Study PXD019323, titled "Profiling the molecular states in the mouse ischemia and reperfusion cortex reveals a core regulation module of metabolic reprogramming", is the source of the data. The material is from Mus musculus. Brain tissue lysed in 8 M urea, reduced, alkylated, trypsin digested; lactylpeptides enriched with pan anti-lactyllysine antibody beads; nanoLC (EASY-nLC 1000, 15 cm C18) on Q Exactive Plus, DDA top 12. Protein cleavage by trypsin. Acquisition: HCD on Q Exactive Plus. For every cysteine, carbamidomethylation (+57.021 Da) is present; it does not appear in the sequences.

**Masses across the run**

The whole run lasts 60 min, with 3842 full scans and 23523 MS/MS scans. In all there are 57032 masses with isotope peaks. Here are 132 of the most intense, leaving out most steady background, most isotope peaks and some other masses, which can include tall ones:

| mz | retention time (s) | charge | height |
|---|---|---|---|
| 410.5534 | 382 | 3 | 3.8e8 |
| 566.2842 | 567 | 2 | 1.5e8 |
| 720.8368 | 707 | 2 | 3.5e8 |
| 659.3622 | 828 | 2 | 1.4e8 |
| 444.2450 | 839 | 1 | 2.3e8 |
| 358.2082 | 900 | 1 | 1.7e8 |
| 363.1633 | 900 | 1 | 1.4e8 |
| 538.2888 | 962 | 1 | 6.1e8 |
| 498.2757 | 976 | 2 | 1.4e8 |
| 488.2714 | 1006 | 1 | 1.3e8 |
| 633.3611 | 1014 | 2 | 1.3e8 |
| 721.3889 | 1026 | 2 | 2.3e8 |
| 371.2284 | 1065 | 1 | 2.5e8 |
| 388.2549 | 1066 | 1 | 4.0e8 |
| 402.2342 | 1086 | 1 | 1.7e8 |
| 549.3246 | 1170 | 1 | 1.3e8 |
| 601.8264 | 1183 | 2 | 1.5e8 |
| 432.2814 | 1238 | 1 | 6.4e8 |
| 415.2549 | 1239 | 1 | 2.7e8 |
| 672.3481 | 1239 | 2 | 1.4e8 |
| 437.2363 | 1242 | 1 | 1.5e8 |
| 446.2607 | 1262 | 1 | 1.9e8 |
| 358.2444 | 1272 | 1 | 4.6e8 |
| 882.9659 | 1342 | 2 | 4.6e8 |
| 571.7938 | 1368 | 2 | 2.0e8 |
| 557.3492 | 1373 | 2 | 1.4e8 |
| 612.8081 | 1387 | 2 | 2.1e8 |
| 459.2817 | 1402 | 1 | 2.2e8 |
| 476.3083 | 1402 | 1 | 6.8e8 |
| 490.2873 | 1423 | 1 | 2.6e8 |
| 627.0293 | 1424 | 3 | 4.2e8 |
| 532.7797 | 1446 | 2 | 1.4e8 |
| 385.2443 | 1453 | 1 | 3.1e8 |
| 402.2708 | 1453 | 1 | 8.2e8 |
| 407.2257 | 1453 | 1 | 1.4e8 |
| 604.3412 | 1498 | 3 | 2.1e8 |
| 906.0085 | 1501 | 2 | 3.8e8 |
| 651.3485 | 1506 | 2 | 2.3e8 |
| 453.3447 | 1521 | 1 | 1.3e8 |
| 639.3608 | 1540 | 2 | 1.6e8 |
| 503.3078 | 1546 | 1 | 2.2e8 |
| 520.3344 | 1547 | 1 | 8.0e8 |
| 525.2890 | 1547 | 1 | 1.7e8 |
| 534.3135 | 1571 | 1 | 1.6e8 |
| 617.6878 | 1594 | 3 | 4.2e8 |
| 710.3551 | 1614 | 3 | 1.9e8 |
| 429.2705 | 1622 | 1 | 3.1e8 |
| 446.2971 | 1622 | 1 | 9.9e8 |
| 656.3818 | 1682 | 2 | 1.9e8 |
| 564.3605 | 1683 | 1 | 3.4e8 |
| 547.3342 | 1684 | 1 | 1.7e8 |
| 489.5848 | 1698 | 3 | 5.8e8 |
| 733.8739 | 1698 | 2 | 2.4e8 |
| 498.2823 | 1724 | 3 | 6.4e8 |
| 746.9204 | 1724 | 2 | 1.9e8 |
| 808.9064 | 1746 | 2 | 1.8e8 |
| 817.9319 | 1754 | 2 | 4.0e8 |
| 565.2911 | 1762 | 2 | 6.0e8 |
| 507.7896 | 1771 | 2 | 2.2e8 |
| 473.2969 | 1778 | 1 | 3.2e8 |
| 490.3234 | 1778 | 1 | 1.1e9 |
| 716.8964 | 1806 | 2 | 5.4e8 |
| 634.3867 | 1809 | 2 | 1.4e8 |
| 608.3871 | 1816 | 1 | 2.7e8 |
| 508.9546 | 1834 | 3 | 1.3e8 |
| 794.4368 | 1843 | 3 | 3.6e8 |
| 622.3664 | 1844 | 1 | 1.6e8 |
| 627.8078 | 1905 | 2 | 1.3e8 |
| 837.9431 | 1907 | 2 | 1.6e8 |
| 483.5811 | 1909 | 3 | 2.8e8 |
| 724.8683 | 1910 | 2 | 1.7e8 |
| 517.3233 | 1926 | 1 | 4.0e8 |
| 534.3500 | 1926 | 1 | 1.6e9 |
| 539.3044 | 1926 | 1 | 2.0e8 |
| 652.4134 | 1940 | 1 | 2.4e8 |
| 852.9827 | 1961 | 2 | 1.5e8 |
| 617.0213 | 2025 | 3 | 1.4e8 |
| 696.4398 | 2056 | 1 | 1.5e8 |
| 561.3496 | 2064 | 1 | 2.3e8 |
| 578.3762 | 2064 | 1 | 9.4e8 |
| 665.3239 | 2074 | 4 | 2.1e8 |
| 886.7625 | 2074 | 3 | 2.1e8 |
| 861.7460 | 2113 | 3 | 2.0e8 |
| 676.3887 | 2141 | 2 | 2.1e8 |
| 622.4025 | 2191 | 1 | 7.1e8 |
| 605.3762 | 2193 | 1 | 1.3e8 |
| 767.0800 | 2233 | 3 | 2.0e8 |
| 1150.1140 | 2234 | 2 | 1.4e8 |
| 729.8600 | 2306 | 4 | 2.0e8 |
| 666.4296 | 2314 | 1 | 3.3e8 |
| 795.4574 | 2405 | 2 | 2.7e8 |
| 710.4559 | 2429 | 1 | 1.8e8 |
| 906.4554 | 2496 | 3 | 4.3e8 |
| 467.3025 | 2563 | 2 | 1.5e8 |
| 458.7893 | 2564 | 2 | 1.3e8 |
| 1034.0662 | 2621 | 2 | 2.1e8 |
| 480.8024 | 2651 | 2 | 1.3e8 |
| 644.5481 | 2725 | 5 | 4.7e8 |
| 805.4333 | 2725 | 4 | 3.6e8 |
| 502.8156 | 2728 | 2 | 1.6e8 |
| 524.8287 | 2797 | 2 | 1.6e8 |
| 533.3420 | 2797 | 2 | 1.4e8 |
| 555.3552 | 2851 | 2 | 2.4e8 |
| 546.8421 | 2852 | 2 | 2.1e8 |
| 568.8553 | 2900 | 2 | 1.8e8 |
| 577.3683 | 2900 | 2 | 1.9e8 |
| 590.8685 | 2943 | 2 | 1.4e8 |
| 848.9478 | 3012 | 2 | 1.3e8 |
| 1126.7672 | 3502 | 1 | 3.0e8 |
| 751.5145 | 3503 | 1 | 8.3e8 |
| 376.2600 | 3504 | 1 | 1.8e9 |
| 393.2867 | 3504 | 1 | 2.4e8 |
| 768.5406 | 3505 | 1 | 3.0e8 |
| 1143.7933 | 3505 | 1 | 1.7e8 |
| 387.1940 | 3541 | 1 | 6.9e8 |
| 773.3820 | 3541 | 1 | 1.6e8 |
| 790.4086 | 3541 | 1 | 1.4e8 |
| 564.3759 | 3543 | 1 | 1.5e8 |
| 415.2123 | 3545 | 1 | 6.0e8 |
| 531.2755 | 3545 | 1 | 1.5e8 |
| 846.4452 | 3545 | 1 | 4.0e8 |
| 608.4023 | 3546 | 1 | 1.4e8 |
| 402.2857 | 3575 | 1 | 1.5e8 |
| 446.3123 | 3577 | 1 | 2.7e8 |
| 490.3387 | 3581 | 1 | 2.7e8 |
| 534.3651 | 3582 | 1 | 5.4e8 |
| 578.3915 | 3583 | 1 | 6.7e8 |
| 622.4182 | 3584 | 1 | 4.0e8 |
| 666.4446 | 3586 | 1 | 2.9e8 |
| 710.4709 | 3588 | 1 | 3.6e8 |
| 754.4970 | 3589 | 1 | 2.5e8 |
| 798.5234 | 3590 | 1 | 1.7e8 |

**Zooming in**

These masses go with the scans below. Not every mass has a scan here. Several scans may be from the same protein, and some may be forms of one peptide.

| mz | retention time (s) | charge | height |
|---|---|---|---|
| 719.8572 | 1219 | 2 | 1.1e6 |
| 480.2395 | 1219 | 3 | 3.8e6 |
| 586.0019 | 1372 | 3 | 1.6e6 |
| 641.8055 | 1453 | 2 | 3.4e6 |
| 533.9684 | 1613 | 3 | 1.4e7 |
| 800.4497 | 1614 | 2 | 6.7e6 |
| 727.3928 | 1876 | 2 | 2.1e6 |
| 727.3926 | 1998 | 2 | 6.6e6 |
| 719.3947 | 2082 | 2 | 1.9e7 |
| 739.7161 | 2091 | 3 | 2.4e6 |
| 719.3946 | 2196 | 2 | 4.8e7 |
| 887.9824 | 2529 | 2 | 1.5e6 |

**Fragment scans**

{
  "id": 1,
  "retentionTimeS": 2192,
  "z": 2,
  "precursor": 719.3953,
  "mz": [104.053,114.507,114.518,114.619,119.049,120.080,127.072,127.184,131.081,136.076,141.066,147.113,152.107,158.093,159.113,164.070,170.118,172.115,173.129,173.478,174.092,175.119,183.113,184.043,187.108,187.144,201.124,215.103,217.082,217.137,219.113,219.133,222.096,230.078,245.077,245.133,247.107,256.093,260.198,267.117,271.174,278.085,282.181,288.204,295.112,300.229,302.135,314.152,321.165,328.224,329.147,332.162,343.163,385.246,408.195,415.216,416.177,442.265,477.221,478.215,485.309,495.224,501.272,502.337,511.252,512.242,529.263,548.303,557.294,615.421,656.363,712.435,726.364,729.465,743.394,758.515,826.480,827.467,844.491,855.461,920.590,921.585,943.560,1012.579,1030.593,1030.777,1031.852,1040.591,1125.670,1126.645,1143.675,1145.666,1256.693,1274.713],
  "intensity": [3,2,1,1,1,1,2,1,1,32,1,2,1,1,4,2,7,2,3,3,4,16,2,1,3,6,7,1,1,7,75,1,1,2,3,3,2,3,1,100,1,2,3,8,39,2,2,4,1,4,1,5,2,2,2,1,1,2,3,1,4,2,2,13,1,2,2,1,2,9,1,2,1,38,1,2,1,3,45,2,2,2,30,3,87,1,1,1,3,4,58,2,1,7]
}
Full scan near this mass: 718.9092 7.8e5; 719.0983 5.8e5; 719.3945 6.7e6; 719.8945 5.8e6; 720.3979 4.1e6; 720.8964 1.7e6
Fragment assignments:
mz,ion
175.12,y1 +R
288.20,y2 +L
502.34,y3 +K[hydroxyisobutyryl]
615.42,y4 +L
729.47,y5 +N
844.49,y6 +D
943.56,y7 +V
1030.59,y8 +S
1143.68,y9 +L
1274.71,y10 +M
295.11,b2 +YM
408.20,b3 +L
495.22,b4 +S
158.09,y1-NH3
271.17,y2-NH3
485.31,y3-NH3
712.44,y5-NH3
826.48,y6-H2O
827.47,y6-NH3
1012.58,y8-H2O
1125.67,y9-H2O
1126.65,y9-NH3
477.22,b4-H2O
267.12,a2
159.11,internal SV-CO
173.13,internal LS-CO
183.11,internal LS-H2O
187.11,internal SV
201.12,internal LS
215.10,internal VD
217.14,internal ML-CO
230.08,internal DN
245.13,internal ML
300.23,internal LK[hydroxyisobutyryl]-CO
302.14,internal SVD
314.15,internal MLS-H2O
328.22,internal LK[hydroxyisobutyryl]
329.15,internal VDN
332.16,internal MLS
343.16,internal DNL
415.22,internal LSVD
416.18,internal SVDN
442.27,internal NLK[hydroxyisobutyryl]
557.29,internal DNLK[hydroxyisobutyryl]
104.05,imm M
136.08,imm Y
What it could be:
  YMLSVDNLK[hydroxyisobutyryl]LR	strong, 90%
Source protein: Dynamin-1 (Dnm1, P39053)

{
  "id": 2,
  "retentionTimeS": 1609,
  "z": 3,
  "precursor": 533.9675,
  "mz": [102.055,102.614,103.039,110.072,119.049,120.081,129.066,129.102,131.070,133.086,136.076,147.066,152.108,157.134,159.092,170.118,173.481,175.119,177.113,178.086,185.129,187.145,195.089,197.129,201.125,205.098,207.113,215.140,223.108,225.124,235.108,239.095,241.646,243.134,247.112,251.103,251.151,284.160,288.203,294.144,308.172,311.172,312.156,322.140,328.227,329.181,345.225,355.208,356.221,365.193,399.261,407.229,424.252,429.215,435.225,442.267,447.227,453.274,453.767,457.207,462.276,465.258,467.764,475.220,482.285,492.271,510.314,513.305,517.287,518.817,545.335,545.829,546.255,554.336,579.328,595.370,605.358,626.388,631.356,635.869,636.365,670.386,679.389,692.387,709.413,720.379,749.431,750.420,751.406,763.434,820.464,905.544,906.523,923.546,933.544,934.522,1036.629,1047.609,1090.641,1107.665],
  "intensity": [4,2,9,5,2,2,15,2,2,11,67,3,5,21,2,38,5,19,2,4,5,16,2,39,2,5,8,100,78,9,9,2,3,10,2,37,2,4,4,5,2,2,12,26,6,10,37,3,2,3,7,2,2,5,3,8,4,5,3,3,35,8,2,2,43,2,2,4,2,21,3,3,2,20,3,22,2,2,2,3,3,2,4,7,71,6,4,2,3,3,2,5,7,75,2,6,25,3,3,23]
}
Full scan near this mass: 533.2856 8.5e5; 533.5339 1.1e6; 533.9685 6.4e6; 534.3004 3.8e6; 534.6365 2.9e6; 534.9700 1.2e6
Fragment assignments:
mz,ion
175.12,y1 +R
288.20,y2 +I
345.23,y3 +G
482.29,y4 +H
241.65,y4++
595.37,y5 +I
709.41,y6 +N
355.21,y6++
923.55,y7 +K[hydroxyisobutyryl]
462.28,y7++
1036.63,y8 +I
518.82,y8++
1107.67,y9 +A
554.34,y9++
635.87,y10++ +Y
679.39,y11++ +S
243.13,b2 +EI
465.26,y4-NH3
692.39,y6-NH3
906.52,y7-NH3
453.77,y7-NH3++
1090.64,y9-NH3
545.83,y9-NH3++
670.39,y11-H2O++
225.12,b2-H2O
312.16,b3-H2O
475.22,b4-H2O
546.26,b5-H2O
102.06,a1
215.14,a2
157.13,internal AI-CO
185.13,internal AI
195.09,internal HG
201.13,internal IS
207.11,internal YA-CO
223.11,internal SY-CO
235.11,internal YA
251.10,internal SY
251.15,internal IH
308.17,internal IHG
322.14,internal SYA
329.18,internal K[hydroxyisobutyryl]N
365.19,internal NIH
399.26,internal AIK[hydroxyisobutyryl]
435.23,internal ISYA
442.27,internal IK[hydroxyisobutyryl]N
513.31,internal AIK[hydroxyisobutyryl]N
579.33,internal K[hydroxyisobutyryl]NIH
110.07,imm H
136.08,imm Y
636.37,y10++ 13C
What it could be:
  EISYAIK[hydroxyisobutyryl]NIHGIR	strong, 90%
Source protein: Dynamin-1 (Dnm1, P39053) (or a close relative)

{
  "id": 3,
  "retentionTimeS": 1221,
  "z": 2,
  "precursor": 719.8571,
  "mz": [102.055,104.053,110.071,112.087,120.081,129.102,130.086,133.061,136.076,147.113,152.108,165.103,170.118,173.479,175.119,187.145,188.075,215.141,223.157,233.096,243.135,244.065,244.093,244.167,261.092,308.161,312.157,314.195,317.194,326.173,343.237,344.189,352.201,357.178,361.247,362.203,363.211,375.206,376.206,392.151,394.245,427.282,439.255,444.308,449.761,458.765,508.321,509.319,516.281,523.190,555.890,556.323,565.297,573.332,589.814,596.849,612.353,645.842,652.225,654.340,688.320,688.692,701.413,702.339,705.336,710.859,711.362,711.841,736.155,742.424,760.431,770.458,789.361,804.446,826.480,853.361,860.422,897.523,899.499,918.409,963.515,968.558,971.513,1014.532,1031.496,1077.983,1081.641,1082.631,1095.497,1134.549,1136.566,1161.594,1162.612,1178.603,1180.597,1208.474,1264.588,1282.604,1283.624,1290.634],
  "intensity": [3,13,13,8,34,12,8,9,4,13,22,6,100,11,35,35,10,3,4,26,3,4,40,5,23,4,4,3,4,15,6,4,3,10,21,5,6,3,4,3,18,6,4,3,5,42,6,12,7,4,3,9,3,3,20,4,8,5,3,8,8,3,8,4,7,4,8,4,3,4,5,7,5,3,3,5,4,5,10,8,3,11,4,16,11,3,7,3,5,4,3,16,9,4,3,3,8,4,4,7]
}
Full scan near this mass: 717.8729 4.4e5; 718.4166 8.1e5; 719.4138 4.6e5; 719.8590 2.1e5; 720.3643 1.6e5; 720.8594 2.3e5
Fragment assignments:
mz,ion
175.12,y1 +R
444.31,y3 +LR
394.25,y5++ +K[hydroxyisobutyryl]E
458.77,y6++ +E
516.28,y7++ +D
1178.60,y8 +F
589.81,y8++
654.34,y9++ +E
261.09,b2 +ME
523.19,b4 +FD
652.23,b5 +E
1264.59,b9
314.20,y2-NH3
427.28,y3-NH3
556.32,y4-NH3
770.46,y5-NH3
899.50,y6-NH3
449.76,y6-H2O++
1014.53,y7-NH3
1161.59,y8-NH3
1290.63,y9-NH3
233.10,a2
710.86,precursor-H2O++
102.06,imm E
104.05,imm M
112.09,imm R-NH3
120.08,imm F
What it could be:
  MEFDEK[hydroxyisobutyryl]ELRR	strong, 90%
Source protein: Dynamin-1 (Dnm1, P39053)

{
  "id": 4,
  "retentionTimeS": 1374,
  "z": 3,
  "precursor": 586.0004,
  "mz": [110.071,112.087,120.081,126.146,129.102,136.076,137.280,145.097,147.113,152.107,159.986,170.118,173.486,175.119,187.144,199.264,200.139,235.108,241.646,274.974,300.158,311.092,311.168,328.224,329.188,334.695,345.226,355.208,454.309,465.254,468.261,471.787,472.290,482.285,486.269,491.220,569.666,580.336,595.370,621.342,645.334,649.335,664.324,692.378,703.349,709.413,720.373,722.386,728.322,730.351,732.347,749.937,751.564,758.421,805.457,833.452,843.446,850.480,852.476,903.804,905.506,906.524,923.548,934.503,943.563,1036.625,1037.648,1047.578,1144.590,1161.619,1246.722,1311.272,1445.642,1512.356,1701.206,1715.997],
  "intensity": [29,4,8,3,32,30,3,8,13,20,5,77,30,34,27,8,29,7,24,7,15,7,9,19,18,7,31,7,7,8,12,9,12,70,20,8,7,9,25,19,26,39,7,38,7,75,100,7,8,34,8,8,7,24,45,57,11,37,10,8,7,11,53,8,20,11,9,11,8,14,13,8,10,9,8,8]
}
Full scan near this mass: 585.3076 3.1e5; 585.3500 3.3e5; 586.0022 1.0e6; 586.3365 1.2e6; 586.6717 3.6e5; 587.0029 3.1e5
Compared with scan 2, the neutral mass is about 156.10 Da heavier. Shared peaks include scan 2's y3, y4, y4++, y5, y6, y6++, y7 and y8.
Fragment assignments:
mz,ion
175.12,y1 +R
345.23,y3 +GI
482.29,y4 +H
241.65,y4++
595.37,y5 +I
709.41,y6 +N
355.21,y6++
923.55,y7 +K[hydroxyisobutyryl]
1036.63,y8 +I
486.27,b4
649.34,b5 +Y
720.37,b6 +A
833.45,b7 +I
1047.58,b8 +K[hydroxyisobutyryl]
1161.62,b9 +N
465.25,y4-NH3
692.38,y6-NH3
906.52,y7-NH3
468.26,b4-H2O
703.35,b6-NH3
1144.59,b9-NH3
621.34,a5
805.46,a7
580.34,precursor-NH3+++
235.11,internal YA
328.22,internal IK[hydroxyisobutyryl]
110.07,imm H
112.09,imm R-NH3
136.08,imm Y
What it could be:
  REISYAIK[hydroxyisobutyryl]NIHGIR	strong, 90%
Source protein: Dynamin-1 (Dnm1, P39053) (or a close relative)

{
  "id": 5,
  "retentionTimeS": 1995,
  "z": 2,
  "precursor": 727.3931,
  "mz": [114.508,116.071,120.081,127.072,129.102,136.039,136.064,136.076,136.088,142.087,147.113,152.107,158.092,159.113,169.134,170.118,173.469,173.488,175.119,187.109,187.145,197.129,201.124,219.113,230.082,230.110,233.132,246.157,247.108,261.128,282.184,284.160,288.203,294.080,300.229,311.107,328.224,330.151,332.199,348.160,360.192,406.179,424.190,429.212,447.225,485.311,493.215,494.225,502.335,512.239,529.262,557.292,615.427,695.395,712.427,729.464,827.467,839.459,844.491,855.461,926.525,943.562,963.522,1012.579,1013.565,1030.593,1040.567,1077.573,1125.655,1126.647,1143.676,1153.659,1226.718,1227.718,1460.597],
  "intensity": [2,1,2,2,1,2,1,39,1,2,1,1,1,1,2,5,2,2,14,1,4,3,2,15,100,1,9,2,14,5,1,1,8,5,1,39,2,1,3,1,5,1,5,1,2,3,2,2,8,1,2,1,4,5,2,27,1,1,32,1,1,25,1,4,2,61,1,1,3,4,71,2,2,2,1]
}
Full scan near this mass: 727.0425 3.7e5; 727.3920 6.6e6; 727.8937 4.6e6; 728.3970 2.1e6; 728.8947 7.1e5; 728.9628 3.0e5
Relative to scan 1, this peptide measures about 16.00 Da heavier. Shared peaks include scan 1's y2, y3, y4, y5, y6, y7, y8 and y9. Moved by the same mass: scan 1's b2 to 311.11, b3 to 424.19.
Fragment assignments:
mz,ion
175.12,y1 +R
288.20,y2 +L
502.34,y3 +K[hydroxyisobutyryl]
615.43,y4 +L
729.46,y5 +N
844.49,y6 +D
943.56,y7 +V
1030.59,y8 +S
1143.68,y9 +L
311.11,b2 +YM[Oxidation]
424.19,b3 +L
158.09,y1-NH3
485.31,y3-NH3
827.47,y6-NH3
926.53,y7-NH3
1012.58,y8-H2O
1013.57,y8-NH3
1125.66,y9-H2O
1126.65,y9-NH3
1226.72,y10-CH4SO
247.11,b2-CH4SO
360.19,b3-CH4SO
406.18,b3-H2O
447.23,b4-CH4SO
493.22,b4-H2O
695.40,precursor-CH4SO++
159.11,internal SV-CO
187.11,internal SV
201.12,internal LS
233.13,internal M[Oxidation]L-CO
261.13,internal M[Oxidation]L
300.23,internal LK[hydroxyisobutyryl]-CO
328.22,internal LK[hydroxyisobutyryl]
330.15,internal M[Oxidation]LS-H2O
348.16,internal M[Oxidation]LS
557.29,internal DNLK[hydroxyisobutyryl]
136.08,imm Y
1227.72,y10-CH4SO 13C
What it could be:
  YM[Oxidation]LSVDNLK[hydroxyisobutyryl]LR	strong, 90%
Source protein: Dynamin-1 (Dnm1, P39053)

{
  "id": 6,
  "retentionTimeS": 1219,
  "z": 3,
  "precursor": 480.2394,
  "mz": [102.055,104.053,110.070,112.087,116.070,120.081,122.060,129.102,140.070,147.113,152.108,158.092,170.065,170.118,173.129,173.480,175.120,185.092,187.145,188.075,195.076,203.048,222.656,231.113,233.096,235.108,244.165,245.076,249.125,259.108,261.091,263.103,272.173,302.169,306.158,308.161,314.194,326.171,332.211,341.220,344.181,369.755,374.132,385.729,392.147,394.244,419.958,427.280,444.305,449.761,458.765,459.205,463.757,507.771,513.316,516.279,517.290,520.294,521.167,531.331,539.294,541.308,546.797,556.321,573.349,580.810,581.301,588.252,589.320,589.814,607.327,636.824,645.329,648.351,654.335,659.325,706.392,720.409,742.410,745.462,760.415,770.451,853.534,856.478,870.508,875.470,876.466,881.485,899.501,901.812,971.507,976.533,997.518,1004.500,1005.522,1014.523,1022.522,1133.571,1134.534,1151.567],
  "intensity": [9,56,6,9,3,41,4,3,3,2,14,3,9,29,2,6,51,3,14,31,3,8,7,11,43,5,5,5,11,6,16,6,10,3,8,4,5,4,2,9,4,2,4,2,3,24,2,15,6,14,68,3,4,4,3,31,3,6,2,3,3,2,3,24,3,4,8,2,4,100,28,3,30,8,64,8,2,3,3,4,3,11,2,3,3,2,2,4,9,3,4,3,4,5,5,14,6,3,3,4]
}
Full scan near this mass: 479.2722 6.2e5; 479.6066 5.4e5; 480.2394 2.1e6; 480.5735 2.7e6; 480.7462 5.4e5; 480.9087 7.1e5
Same neutral mass as scan 3, in a different charge state and at about the same time. The peaks in common include scan 3's b2, y1, y3, y5++, y6++, y7++, y8++ and y9++.
Fragment assignments:
mz,ion
175.12,y1 +R
444.31,y3 +LR
222.66,y3++
573.35,y4 +E
394.24,y5++ +K[hydroxyisobutyryl]
458.77,y6++ +E
516.28,y7++ +D
589.81,y8++ +F
654.34,y9++ +E
261.09,b2 +ME
158.09,y1-NH3
314.19,y2-NH3
427.28,y3-NH3
556.32,y4-NH3
770.45,y5-NH3
385.73,y5-NH3++
899.50,y6-NH3
449.76,y6-H2O++
1014.52,y7-NH3
507.77,y7-NH3++
580.81,y8-H2O++
581.30,y8-NH3++
645.33,y9-H2O++
233.10,a2
235.11,internal FD-CO
245.08,internal DE
263.10,internal FD
326.17,internal EK[hydroxyisobutyryl]-H2O
344.18,internal EK[hydroxyisobutyryl]
392.15,internal EFD
588.25,internal DEK[hydroxyisobutyryl]E
102.06,imm E
104.05,imm M
112.09,imm R-NH3
120.08,imm F
What it could be:
  MEFDEK[hydroxyisobutyryl]ELRR	strong, 90%
Source protein: Dynamin-1 (Dnm1, P39053)

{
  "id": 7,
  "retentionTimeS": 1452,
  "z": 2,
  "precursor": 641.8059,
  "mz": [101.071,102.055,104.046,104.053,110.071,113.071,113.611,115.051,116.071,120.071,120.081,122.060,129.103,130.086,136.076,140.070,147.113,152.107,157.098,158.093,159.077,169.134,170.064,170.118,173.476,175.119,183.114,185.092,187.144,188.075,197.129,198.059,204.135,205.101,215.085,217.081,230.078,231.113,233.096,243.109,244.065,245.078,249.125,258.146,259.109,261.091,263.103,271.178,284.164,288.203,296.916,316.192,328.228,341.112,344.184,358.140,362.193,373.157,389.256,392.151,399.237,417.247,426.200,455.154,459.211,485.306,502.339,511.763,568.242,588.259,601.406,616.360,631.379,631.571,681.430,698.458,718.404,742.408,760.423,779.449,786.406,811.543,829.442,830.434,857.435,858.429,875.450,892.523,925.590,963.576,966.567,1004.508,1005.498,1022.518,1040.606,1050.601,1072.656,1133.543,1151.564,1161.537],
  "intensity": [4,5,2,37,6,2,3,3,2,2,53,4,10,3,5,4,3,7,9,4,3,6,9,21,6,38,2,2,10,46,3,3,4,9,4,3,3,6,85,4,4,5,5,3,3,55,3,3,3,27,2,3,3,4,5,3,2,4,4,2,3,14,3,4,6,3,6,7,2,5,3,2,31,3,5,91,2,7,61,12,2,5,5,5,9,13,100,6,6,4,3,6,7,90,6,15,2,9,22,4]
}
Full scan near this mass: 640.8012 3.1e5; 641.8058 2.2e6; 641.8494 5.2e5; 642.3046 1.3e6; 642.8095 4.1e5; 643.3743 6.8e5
Compared with scan 6, the neutral mass is about 156.10 Da lighter. The peaks in common include that scan's b2 and y1. Shifted by that mass, divided by the ion's charge: scan 6's y3 to 288.20 (y2 here), y4 to 417.25 (y3 here), y5++ to 316.19 (y4++ here), y8++ to 511.76 (y7++ here).
Fragment assignments:
mz,ion
175.12,y1 +R
288.20,y2 +L
417.25,y3 +E
631.38,y4 +K[hydroxyisobutyryl]
316.19,y4++
760.42,y5 +E
875.45,y6 +D
1022.52,y7 +F
511.76,y7++
1151.56,y8 +E
261.09,b2 +ME
158.09,y1-NH3
271.18,y2-NH3
399.24,y3-H2O
742.41,y5-H2O
857.44,y6-H2O
858.43,y6-NH3
1004.51,y7-H2O
1005.50,y7-NH3
1133.54,y8-H2O
233.10,a2
217.08,internal DE-CO
245.08,internal DE
263.10,internal FD
344.18,internal EK[hydroxyisobutyryl]
459.21,internal DEK[hydroxyisobutyryl]
102.06,imm E
104.05,imm M
120.08,imm F
What it could be:
  MEFDEK[hydroxyisobutyryl]ELR	strong, 90%
Source protein: Dynamin-1 (Dnm1, P39053)

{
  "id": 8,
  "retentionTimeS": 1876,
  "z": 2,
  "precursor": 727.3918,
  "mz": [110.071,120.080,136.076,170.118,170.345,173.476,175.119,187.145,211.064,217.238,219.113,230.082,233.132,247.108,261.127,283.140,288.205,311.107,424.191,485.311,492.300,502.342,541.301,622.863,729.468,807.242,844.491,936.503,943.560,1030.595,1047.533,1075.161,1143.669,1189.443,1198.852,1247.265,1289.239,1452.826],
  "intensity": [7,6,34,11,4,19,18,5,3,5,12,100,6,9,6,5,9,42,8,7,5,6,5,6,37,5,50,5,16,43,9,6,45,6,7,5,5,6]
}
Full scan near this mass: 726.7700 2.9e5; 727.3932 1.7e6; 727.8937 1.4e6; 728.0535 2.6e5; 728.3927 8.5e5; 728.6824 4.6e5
Same precursor as scan 5, but 2 min earlier. Recurring here: scan 5's y1, y2, y3, y5, y6, y7, y8 and y9.
Fragment assignments:
mz,ion
175.12,y1 +R
288.21,y2 +L
502.34,y3 +K[hydroxyisobutyryl]
729.47,y5 +NL
844.49,y6 +D
943.56,y7 +V
1030.60,y8 +S
1143.67,y9 +L
311.11,b2 +YM[Oxidation]
424.19,b3 +L
485.31,y3-NH3
247.11,b2-CH4SO
233.13,internal M[Oxidation]L-CO
261.13,internal M[Oxidation]L
136.08,imm Y
What it could be:
  YM[Oxidation]LSVDNLK[hydroxyisobutyryl]LR	strong, 90%
Source protein: Dynamin-1 (Dnm1, P39053)

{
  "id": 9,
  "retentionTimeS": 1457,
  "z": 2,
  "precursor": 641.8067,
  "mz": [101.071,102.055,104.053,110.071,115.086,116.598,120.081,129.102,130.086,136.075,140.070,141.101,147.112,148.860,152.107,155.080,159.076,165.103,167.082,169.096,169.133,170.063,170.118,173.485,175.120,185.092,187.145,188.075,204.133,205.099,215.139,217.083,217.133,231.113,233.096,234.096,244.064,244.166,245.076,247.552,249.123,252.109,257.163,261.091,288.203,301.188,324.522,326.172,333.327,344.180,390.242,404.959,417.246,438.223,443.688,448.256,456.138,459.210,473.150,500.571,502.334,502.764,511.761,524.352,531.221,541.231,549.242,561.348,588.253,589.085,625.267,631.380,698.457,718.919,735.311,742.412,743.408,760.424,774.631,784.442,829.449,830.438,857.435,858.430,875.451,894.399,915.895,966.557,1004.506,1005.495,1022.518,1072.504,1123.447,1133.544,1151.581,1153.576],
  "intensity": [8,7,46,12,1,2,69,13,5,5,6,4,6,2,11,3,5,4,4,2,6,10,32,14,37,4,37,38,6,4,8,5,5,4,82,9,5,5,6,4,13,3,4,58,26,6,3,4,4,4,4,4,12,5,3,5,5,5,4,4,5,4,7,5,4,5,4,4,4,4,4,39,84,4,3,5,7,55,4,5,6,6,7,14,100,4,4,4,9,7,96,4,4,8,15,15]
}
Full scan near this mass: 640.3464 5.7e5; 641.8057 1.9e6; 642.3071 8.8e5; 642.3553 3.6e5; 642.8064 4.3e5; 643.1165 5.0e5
The same precursor as scan 7 and at about the same time. Recurring here: scan 7's y1, y2, y3, y4, y5, y6, y7 and y7++.
Fragment assignments:
mz,ion
175.12,y1 +R
288.20,y2 +L
417.25,y3 +E
631.38,y4 +K[hydroxyisobutyryl]
760.42,y5 +E
875.45,y6 +D
438.22,y6++
1022.52,y7 +F
511.76,y7++
261.09,b2 +ME
742.41,y5-H2O
857.44,y6-H2O
858.43,y6-NH3
1004.51,y7-H2O
1005.50,y7-NH3
1133.54,y8-H2O
233.10,a2
217.08,internal DE-CO
245.08,internal DE
326.17,internal EK[hydroxyisobutyryl]-H2O
344.18,internal EK[hydroxyisobutyryl]
459.21,internal DEK[hydroxyisobutyryl]
588.25,internal DEK[hydroxyisobutyryl]E
102.06,imm E
104.05,imm M
120.08,imm F
What it could be:
  MEFDEK[hydroxyisobutyryl]ELR	strong, 90%
Source protein: Dynamin-1 (Dnm1, P39053)

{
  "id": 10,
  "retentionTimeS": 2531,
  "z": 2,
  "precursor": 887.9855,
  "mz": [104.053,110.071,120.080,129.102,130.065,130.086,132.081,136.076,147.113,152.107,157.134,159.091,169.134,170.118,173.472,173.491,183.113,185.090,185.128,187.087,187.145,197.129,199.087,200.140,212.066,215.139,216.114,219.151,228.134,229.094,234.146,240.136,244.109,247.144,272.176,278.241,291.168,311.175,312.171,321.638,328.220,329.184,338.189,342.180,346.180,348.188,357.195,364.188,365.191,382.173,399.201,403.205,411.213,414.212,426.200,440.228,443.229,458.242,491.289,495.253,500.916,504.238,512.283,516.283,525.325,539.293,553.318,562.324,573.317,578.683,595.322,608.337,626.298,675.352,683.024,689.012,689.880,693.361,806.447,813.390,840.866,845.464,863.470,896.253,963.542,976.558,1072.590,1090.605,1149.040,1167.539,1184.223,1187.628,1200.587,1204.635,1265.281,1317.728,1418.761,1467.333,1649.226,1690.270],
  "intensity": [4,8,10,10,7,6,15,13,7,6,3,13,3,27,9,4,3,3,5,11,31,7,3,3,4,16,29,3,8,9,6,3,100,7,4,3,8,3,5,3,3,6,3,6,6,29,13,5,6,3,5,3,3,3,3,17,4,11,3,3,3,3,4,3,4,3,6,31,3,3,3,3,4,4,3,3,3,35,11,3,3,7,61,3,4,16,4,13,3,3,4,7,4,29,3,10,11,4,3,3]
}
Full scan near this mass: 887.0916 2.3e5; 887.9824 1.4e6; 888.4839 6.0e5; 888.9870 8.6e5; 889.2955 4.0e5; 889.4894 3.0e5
Fragment assignments:
mz,ion
147.11,y1 +K
234.15,y2 +S
291.17,y3 +G
348.19,y4 +G
562.32,y5 +K[hydroxyisobutyryl]
693.36,y6 +M
806.45,y7 +I
863.47,y8 +G
976.56,y9 +I
1090.61,y10 +N
1204.64,y11 +N
1317.73,y12 +I
1418.76,y13 +T
244.11,b2 +GW
357.20,b3 +L
458.24,b4 +T
129.10,y1-H2O
130.09,y1-NH3
675.35,y6-H2O
845.46,y8-H2O
1072.59,y10-H2O
1187.63,y11-NH3
440.23,b4-H2O
553.32,b5-H2O
216.11,a2
187.15,internal LT-CO
197.13,internal LT-H2O
200.14,internal IN-CO
215.14,internal LT
228.13,internal IN
229.09,internal NN
311.18,internal TIN-H2O
329.18,internal TIN
342.18,internal INN
346.18,internal MK[hydroxyisobutyryl]
399.20,internal NNIG
403.21,internal MK[hydroxyisobutyryl]G
443.23,internal TINN
516.28,internal GIMK[hydroxyisobutyryl]
104.05,imm M
159.09,imm W
What it could be:
  GWLTINNIGIMK[hydroxyisobutyryl]GGSK	strong, 90%
Source protein: Dynamin-1 (Dnm1, P39053)

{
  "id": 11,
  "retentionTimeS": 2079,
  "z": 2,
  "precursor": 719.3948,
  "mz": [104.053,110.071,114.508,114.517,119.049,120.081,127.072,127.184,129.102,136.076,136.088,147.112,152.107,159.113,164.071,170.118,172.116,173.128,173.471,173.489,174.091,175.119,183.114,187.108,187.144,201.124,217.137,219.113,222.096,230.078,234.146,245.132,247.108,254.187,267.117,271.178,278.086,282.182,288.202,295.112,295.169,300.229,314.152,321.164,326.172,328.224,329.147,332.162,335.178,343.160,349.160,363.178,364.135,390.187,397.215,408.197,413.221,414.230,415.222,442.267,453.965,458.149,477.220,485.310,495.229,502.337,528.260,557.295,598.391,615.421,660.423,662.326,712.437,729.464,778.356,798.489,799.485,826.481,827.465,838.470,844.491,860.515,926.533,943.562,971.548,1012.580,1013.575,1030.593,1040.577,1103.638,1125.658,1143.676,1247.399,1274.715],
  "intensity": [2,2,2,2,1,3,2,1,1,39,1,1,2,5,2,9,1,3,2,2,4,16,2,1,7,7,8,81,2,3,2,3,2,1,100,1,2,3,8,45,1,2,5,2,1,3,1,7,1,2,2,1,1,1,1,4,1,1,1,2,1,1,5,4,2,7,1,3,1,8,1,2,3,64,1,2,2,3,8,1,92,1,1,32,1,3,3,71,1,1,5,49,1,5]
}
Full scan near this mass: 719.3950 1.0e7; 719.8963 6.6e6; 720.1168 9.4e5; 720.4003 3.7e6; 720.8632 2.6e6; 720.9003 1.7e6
The same precursor as scan 1, but 2 min earlier. Recurring here: scan 1's y3, y4, y5, y6, y7, y8, y9 and y10.
Fragment assignments:
mz,ion
175.12,y1 +R
288.20,y2 +L
502.34,y3 +K[hydroxyisobutyryl]
615.42,y4 +L
729.46,y5 +N
844.49,y6 +D
943.56,y7 +V
1030.59,y8 +S
1143.68,y9 +L
1274.72,y10 +M
295.11,b2 +YM
408.20,b3 +L
495.23,b4 +S
271.18,y2-NH3
485.31,y3-NH3
598.39,y4-NH3
712.44,y5-NH3
826.48,y6-H2O
827.47,y6-NH3
926.53,y7-NH3
1012.58,y8-H2O
1013.58,y8-NH3
1125.66,y9-H2O
390.19,b3-H2O
477.22,b4-H2O
267.12,a2
159.11,internal SV-CO
173.13,internal LS-CO
183.11,internal LS-H2O
187.11,internal SV
201.12,internal LS
217.14,internal ML-CO
230.08,internal DN
245.13,internal ML
300.23,internal LK[hydroxyisobutyryl]-CO
314.15,internal MLS-H2O
328.22,internal LK[hydroxyisobutyryl]
329.15,internal VDN
332.16,internal MLS
343.16,internal DNL
415.22,internal LSVD
442.27,internal NLK[hydroxyisobutyryl]
557.30,internal DNLK[hydroxyisobutyryl]
104.05,imm M
136.08,imm Y
What it could be:
  YMLSVDNLK[hydroxyisobutyryl]LR	strong, 90%
Source protein: Dynamin-1 (Dnm1, P39053)

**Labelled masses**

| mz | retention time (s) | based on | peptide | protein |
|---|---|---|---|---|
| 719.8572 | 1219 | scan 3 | MEFDEK[hydroxyisobutyryl]ELRR | Dnm1 |
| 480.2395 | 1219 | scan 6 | MEFDEK[hydroxyisobutyryl]ELRR | Dnm1 |
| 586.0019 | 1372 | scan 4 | REISYAIK[hydroxyisobutyryl]NIHGIR | Dnm1 (or a close relative) |
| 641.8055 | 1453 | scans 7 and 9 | MEFDEK[hydroxyisobutyryl]ELR | Dnm1 |
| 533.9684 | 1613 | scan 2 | EISYAIK[hydroxyisobutyryl]NIHGIR | Dnm1 (or a close relative) |
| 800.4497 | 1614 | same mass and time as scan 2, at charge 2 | EISYAIK[hydroxyisobutyryl]NIHGIR | Dnm1 (or a close relative) |
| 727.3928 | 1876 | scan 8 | YM[Oxidation]LSVDNLK[hydroxyisobutyryl]LR | Dnm1 |
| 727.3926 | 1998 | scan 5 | YM[Oxidation]LSVDNLK[hydroxyisobutyryl]LR | Dnm1 |
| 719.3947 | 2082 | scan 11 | YMLSVDNLK[hydroxyisobutyryl]LR | Dnm1 |
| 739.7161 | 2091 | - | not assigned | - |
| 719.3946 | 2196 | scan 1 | YMLSVDNLK[hydroxyisobutyryl]LR | Dnm1 |
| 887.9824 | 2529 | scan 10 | GWLTINNIGIMK[hydroxyisobutyryl]GGSK | Dnm1 |

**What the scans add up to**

- Scans 1, 2, 3, 4, 5, 6, 7, 8, 9, 10 and 11: 6 peptides of Dynamin-1 (Dnm1, P39053). These scans cover residues 377-399, 524-539 and 563-573 of its 867 residues. 2 of the peptides could also come from a close relative.